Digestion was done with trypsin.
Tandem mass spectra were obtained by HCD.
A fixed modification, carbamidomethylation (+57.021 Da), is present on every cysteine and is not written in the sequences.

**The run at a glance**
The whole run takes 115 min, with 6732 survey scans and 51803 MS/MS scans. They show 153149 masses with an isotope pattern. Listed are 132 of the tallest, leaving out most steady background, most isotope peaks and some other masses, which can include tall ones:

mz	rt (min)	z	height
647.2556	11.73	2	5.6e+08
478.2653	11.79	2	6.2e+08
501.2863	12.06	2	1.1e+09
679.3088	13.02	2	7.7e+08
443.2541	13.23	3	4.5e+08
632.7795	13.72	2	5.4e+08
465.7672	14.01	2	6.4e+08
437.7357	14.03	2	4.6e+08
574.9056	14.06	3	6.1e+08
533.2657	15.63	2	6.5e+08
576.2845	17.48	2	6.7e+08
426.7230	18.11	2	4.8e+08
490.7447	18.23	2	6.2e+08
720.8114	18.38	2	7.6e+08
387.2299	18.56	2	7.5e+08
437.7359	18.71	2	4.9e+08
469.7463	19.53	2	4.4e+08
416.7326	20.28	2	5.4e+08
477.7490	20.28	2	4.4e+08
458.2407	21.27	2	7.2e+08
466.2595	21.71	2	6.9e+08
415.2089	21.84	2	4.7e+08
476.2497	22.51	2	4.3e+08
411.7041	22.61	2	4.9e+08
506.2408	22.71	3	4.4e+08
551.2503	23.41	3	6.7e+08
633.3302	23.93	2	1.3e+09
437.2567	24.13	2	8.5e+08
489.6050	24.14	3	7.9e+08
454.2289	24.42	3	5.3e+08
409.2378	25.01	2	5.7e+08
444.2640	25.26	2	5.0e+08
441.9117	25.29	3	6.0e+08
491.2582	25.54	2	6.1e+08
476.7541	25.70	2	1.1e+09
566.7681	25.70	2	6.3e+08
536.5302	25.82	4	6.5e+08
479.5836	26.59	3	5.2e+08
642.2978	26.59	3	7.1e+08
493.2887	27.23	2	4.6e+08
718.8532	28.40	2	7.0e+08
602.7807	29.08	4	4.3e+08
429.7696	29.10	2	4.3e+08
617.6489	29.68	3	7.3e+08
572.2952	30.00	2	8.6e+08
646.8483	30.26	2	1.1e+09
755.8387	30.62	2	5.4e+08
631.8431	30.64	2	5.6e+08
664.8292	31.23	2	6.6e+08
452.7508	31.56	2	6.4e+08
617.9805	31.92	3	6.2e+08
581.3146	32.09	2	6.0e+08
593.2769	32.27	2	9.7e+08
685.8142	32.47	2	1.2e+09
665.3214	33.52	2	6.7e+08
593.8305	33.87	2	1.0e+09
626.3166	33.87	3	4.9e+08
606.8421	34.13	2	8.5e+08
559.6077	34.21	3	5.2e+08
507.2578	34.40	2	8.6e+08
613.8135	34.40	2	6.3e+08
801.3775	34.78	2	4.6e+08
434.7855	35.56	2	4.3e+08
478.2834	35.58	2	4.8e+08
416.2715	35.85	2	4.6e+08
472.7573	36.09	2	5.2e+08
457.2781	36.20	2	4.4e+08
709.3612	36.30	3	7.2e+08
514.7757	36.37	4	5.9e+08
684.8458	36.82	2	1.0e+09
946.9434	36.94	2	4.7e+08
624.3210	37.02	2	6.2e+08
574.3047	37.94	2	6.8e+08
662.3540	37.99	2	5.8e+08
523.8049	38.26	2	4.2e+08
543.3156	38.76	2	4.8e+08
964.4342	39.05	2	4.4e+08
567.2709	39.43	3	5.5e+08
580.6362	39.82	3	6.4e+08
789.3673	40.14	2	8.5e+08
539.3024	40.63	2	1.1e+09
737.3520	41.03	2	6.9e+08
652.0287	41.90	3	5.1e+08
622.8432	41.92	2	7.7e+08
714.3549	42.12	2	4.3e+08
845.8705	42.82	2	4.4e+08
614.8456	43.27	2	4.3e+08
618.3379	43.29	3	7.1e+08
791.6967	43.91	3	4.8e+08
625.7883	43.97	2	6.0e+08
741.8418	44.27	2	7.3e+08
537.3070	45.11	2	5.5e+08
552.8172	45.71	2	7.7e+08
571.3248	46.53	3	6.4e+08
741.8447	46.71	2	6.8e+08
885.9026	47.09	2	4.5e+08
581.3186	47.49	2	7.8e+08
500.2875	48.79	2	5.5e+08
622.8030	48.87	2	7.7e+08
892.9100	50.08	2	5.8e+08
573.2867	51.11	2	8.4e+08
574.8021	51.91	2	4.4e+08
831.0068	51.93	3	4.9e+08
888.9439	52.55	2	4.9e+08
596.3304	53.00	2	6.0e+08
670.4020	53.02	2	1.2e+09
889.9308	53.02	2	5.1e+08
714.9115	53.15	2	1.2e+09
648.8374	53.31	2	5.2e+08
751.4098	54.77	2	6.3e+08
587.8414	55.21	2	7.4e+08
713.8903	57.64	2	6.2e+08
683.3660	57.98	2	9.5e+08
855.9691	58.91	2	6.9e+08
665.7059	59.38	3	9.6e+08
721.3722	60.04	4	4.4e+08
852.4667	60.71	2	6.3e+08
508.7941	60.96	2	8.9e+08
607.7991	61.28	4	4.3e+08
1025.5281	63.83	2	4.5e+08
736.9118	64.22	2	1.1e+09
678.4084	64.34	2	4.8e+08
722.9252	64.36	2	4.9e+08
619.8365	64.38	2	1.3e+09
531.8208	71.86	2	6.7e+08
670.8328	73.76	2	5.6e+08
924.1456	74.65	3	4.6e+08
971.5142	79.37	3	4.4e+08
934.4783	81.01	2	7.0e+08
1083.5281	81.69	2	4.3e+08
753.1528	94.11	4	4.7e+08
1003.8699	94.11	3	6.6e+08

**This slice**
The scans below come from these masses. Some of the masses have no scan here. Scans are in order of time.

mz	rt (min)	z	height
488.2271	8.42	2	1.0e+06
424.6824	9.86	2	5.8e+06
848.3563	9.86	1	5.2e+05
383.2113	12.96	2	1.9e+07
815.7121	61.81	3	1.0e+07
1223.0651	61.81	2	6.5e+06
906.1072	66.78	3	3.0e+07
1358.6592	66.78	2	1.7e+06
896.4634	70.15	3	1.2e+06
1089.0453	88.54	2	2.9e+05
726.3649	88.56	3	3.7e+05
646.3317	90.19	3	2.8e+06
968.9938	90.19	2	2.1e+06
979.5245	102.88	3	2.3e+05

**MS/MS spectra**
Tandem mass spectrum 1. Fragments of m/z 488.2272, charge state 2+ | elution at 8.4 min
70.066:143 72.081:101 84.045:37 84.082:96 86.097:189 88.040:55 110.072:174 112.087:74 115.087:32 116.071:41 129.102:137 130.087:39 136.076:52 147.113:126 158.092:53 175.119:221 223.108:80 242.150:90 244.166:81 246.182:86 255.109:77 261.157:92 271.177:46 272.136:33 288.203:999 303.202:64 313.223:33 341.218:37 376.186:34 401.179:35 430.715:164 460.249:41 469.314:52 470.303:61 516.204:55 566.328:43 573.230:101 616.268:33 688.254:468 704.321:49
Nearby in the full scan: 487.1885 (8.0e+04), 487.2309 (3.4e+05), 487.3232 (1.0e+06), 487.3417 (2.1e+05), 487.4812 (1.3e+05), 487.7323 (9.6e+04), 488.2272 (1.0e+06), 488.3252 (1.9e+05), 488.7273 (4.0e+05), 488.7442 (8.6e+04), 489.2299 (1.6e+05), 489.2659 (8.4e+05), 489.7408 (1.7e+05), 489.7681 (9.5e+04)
Putative peptide: DREDGDLR
How sure: 0.99
Alternatives: none in contention
Peak assignments:
- 84.045: immonium E-H2O
- 86.097: immonium L/I
- 88.040: a1
- 112.087: immonium R-NH3
- 158.092: y1-NH3
- 175.119: y1
- 255.109: b2-NH3
- 271.177: y2-NH3
- 272.136: b2
- 288.203: y2
- 401.179: b3
- 430.715: y7++
- 460.249: y4
- 516.204: b4
- 573.230: b5
- 688.254: b6
- 704.321: y6

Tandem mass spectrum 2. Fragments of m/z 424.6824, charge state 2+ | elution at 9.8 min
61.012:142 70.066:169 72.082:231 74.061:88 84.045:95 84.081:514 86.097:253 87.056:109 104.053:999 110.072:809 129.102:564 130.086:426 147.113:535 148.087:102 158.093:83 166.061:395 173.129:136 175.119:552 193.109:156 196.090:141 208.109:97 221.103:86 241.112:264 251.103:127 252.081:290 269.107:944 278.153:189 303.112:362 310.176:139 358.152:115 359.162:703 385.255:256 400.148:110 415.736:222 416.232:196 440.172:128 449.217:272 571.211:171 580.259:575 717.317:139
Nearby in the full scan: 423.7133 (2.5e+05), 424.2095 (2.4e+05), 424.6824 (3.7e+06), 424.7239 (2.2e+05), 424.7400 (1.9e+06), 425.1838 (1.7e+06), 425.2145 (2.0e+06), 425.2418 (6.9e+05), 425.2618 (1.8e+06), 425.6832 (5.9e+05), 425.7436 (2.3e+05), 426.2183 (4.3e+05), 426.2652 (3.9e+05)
Putative peptide: MHMGNMK
How sure: 0.98
Alternatives: none in contention
Peak assignments:
- 84.081: immonium K-NH3
- 87.056: immonium N
- 104.053: immonium M
- 110.072: immonium H
- 129.102: y1-H2O
- 130.086: y1-NH3
- 147.113: y1
- 241.112: a2
- 269.107: b2
- 278.153: y2
- 303.112: int(MGN)
- 359.162: y6++
- 400.148: b3
- 440.172: int(HMGN)
- 449.217: y4
- 571.211: b5
- 580.259: y5
- 717.317: y6

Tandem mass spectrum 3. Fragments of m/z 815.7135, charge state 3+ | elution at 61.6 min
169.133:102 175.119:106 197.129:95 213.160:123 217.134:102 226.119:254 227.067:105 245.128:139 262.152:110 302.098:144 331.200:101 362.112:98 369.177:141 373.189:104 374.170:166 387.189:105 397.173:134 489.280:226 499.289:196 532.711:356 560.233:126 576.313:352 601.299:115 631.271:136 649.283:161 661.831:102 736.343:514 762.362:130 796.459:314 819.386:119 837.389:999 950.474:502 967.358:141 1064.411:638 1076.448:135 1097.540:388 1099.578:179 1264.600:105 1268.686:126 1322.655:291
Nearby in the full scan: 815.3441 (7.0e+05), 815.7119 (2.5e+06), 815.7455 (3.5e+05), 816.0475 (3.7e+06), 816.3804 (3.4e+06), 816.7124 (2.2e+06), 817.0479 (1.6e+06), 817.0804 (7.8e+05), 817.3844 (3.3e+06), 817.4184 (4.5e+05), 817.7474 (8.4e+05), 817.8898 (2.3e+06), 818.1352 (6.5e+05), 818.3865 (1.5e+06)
Putative peptide: EDGLYAIGGCSPQFLTCSGGISR
How sure: 0.99
Alternatives: none in contention
Peak assignments:
- 175.119: y1
- 226.119: int(PQ)
- 227.067: b2-H2O
- 245.128: y2-NH3
- 262.152: y2
- 302.098: b3
- 362.112: int(GGCS)
- 373.189: int(PQF)
- 397.173: b4-H2O
- 489.280: y5
- 560.233: b5-H2O
- 576.313: y6
- 631.271: b6-H2O
- 649.283: b6
- 661.831: y12++
- 736.343: y7
- 762.362: b7
- 819.386: b8
- 837.389: y8
- 950.474: y9
- 1097.540: y10
- 1322.655: y12

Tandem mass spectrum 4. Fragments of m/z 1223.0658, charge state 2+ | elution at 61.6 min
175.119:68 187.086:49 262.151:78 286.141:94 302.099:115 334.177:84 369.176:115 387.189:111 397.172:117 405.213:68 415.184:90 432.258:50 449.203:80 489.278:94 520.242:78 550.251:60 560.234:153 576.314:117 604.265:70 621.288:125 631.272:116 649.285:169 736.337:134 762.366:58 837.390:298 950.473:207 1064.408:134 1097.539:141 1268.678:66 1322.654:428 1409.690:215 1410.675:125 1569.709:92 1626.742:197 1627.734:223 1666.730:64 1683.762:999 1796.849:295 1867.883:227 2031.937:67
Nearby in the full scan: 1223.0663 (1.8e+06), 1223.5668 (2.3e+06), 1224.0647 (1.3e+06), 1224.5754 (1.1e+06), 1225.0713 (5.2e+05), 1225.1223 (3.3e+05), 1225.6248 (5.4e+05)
The same neutral mass as scan 3, in a different charge state and at about the same time. The peaks in common include scan 3's y2, y5, y6, y7, y8, y9, y10 and y12.
Putative peptide: EDGLYAIGGCSPQFLTCSGGISR
How sure: 0.99
Alternatives: none in contention
Peak assignments:
- 175.119: y1
- 262.151: y2
- 286.141: int(DGL)
- 302.099: b3
- 334.177: int(GLY)
- 387.189: a4
- 397.172: b4-H2O
- 405.213: int(GLYA)
- 415.184: b4
- 432.258: y4
- 449.203: int(DGLY)
- 489.278: y5
- 560.234: b5-H2O
- 576.314: y6
- 621.288: a6
- 631.272: b6-H2O
- 649.285: b6
- 736.337: y7
- 762.366: b7
- 837.390: y8
- 950.473: y9
- 1097.539: y10
- 1322.654: y12
- 1409.690: y13
- 1569.709: y14
- 1626.742: y15
- 1627.734: y15 M+1
- 1666.730: y16-NH3
- 1683.762: y16
- 1796.849: y17
- 1867.883: y18

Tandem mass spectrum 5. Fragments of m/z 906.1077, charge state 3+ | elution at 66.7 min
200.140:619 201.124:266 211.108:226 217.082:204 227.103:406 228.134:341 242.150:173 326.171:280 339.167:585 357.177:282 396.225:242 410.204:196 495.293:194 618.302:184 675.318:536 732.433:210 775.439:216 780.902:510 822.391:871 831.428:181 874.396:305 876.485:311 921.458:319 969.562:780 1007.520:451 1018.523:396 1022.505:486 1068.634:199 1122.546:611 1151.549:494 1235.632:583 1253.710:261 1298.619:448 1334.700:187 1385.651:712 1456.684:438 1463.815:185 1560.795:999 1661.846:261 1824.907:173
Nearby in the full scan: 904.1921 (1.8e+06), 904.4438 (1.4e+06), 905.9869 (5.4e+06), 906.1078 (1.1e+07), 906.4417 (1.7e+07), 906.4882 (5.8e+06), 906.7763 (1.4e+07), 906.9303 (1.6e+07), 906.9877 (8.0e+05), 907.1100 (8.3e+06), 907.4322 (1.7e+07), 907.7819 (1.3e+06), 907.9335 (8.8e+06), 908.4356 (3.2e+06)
Putative peptide: QVYDDGTLYTPEVLDMTTEELRK
How sure: 0.90
Alternatives: none in contention
Peak assignments:
- 200.140: a2
- 211.108: b2-NH3
- 228.134: b2
- 326.171: int(PEV)
- 775.439: y6
- 780.902: y13++
- 831.428: y14++
- 874.396: b8-H2O
- 876.485: y7
- 1007.520: y8
- 1122.546: y9
- 1235.632: y10
- 1334.700: y11
- 1560.795: y13
- 1661.846: y14
- 1824.907: y15
Likely interfering peptide: EVQASFETVFGGNWNK (2+), giving b3 357.177, y5 618.302, y6 675.318, y7 822.391, y8 921.458, y9 1022.505, y10 1151.549, y11 1298.619, y12 1385.651, y13 1456.684

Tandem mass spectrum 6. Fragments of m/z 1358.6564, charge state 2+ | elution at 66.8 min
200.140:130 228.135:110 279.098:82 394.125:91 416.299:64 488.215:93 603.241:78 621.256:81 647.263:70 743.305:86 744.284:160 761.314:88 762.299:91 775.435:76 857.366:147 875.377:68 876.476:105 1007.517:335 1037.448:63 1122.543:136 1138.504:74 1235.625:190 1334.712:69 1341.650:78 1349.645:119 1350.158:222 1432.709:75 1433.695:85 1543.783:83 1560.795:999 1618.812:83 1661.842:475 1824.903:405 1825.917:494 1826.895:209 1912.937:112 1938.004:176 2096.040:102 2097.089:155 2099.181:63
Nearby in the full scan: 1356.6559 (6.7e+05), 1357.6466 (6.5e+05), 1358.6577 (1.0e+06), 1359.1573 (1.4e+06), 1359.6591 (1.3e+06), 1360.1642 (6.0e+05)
Same neutral mass as scan 5, at another charge and at about the same time. Recurring here: that scan's y7, y8, y9, y10, y11, y13, y14 and y15.
Putative peptide: QVYDDGTLYTPEVLDMTTEELRK
How sure: 0.99
Alternatives: none in contention
Peak assignments:
- 200.140: a2
- 228.135: b2
- 279.098: int(YD)
- 394.125: int(YDD)
- 416.299: y3
- 488.215: b4-H2O
- 603.241: b5-H2O
- 621.256: b5
- 761.314: b7-H2O
- 762.299: b7-NH3
- 775.435: y6
- 875.377: b8-NH3
- 876.476: y7
- 1007.517: y8
- 1037.448: b9-H2O
- 1122.543: y9
- 1138.504: b10-H2O
- 1235.625: y10
- 1334.712: y11
- 1349.645: p-H2O++
- 1350.158: p-NH3++
- 1543.783: y13-NH3
- 1560.795: y13
- 1661.842: y14
- 1824.903: y15
- 1825.917: y15 M+1
- 1938.004: y16
- 2096.040: y18

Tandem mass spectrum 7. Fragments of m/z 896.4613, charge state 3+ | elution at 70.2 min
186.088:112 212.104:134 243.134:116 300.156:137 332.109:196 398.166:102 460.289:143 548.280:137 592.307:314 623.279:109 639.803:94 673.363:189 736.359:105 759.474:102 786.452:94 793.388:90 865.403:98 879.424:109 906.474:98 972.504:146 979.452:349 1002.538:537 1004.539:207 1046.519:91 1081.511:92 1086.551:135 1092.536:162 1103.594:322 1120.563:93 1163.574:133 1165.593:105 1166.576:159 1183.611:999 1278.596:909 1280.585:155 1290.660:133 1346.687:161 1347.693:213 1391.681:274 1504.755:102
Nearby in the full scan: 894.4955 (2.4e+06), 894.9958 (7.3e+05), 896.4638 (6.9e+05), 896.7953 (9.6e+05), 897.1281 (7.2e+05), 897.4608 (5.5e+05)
Putative peptide: DGEAIHIENIADIIPNGELNGNQLK
How sure: 0.99
Alternatives: none in contention
Peak assignments:
- 212.104: int(PN)
- 243.134: int(IE)
- 300.156: int(IAD)
- 398.166: int(PNGE)
- 592.307: y11++
- 623.279: b6
- 639.803: b12++
- 673.363: y6
- 736.359: b7
- 786.452: y7
- 865.403: b8
- 972.504: y9
- 979.452: b9
- 1086.551: y10
- 1092.536: b10
- 1163.574: b11
- 1165.593: y11-H2O
- 1166.576: y11-NH3
- 1183.611: y11
- 1278.596: b12
- 1391.681: b13
- 1504.755: b14

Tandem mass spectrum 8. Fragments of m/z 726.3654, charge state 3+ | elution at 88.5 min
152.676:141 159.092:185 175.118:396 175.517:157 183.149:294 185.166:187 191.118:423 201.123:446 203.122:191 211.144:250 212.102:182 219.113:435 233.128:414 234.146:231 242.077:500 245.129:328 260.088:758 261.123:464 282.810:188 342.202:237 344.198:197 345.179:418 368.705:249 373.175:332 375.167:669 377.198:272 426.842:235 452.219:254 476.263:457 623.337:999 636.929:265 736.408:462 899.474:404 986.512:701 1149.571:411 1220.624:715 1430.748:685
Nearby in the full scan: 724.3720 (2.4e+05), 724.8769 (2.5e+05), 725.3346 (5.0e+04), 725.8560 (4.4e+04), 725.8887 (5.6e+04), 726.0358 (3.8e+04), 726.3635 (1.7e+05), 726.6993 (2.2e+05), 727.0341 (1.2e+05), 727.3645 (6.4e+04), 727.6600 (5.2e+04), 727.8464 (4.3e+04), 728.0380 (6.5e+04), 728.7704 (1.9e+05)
Putative peptide: GSDIPYNPLAYSYLFVAMR
How sure: 0.99
Alternatives: none in contention
Peak assignments:
- 175.118: y1
- 183.149: int(IP-CO)
- 211.144: int(IP)
- 212.102: int(NP)
- 233.128: int(PY-CO)
- 242.077: b3-H2O
- 260.088: b3
- 261.123: int(PY)
- 373.175: b4
- 375.167: int(PYN)
- 377.198: y3
- 452.219: b5-H2O
- 476.263: y4
- 623.337: y5
- 736.408: y6
- 899.474: y7
- 986.512: y8
- 1149.571: y9
- 1220.624: y10
- 1430.748: y12

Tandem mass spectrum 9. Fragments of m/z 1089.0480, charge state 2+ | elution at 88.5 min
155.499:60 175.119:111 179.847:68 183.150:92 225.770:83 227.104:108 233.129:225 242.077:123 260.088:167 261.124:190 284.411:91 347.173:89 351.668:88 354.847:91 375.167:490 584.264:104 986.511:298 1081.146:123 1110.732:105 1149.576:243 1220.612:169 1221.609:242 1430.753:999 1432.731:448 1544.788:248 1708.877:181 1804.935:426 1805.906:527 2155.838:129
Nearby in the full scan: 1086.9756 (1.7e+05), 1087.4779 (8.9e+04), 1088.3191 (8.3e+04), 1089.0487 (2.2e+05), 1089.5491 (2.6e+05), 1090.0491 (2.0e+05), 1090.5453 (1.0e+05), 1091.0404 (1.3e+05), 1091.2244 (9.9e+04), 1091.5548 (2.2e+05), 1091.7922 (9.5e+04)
The same neutral mass as scan 8, in a different charge state and at about the same time. Shared peaks include scan 8's b3, y1, y8, y9, y10 and y12.
Putative peptide: GSDIPYNPLAYSYLFVAMR
How sure: 0.90
Alternatives: none in contention
Peak assignments:
- 175.119: y1
- 233.129: int(PY-CO)
- 242.077: b3-H2O
- 260.088: b3
- 261.124: int(PY)
- 375.167: int(PYN)
- 986.511: y8
- 1149.576: y9
- 1220.612: y10
- 1221.609: y10 M+1
- 1430.753: y12
- 1544.788: y13

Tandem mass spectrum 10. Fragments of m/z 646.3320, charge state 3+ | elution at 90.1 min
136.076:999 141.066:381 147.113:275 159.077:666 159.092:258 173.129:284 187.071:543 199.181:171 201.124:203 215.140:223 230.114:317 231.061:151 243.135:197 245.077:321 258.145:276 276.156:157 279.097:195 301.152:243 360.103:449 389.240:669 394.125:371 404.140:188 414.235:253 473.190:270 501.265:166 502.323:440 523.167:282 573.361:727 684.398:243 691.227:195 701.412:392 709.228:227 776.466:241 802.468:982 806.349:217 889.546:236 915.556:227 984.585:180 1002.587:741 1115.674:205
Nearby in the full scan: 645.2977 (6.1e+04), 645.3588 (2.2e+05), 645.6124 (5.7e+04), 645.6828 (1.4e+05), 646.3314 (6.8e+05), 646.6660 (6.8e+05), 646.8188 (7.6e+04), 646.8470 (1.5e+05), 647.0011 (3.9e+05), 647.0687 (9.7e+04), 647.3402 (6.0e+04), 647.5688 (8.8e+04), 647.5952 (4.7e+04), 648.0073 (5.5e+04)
Putative peptide: GEYDDEILSLTQAILEK
How sure: 0.99
Alternatives: none in contention
Peak assignments:
- 136.076: immonium Y
- 147.113: y1
- 159.077: a2
- 173.129: int(LS-CO)
- 187.071: b2
- 201.124: int(LS)
- 215.140: int(LT)
- 230.114: int(TQ)
- 231.061: int(DD)
- 243.135: int(EI)
- 245.077: int(DE)
- 258.145: y2-H2O
- 276.156: y2
- 279.097: int(YD)
- 301.152: int(TQA)
- 360.103: int(DDE)
- 389.240: y3
- 394.125: int(YDD)
- 414.235: int(LTQA)
- 473.190: int(DDEI)
- 502.323: y4
- 523.167: int(EYDD)
- 573.361: y5
- 684.398: y6-NH3
- 691.227: b6-H2O
- 701.412: y6
- 709.228: b6
- 802.468: y7
- 915.556: y8
- 1002.587: y9
- 1115.674: y10

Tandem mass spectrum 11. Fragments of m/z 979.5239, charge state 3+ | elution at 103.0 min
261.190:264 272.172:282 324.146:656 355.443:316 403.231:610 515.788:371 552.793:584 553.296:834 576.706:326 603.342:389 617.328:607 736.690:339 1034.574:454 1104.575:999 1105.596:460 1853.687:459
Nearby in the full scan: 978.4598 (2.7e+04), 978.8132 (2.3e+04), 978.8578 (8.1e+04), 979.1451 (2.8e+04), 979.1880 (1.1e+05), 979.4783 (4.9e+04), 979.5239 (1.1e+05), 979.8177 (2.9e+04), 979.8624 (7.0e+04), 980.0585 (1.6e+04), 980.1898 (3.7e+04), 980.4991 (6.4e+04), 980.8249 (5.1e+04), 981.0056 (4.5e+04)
Putative peptide: WHPLASDLLAVALSNSTIELWDVANAK as its M+2 isotope
How sure: 0.60
Alternatives: none in contention
Peak assignments:
- 324.146: b2
- 403.231: y4
- 552.793: b10++
- 553.296: b10++ M+1
- 617.328: y6
- 1104.575: b10

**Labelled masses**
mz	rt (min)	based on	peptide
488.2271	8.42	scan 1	DREDGDLR
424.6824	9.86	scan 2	MHMGNMK
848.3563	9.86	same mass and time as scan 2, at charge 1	MHMGNMK
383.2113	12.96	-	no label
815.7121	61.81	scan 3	EDGLYAIGGCSPQFLTCSGGISR
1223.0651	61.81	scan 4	EDGLYAIGGCSPQFLTCSGGISR
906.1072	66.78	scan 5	QVYDDGTLYTPEVLDMTTEELRK
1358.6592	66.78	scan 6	QVYDDGTLYTPEVLDMTTEELRK
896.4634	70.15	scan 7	DGEAIHIENIADIIPNGELNGNQLK
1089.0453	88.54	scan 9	GSDIPYNPLAYSYLFVAMR
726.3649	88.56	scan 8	GSDIPYNPLAYSYLFVAMR
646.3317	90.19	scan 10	GEYDDEILSLTQAILEK
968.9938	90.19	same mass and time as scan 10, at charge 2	GEYDDEILSLTQAILEK
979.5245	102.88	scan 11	WHPLASDLLAVALSNSTIELWDVANAK as its M+2 isotope (uncertain)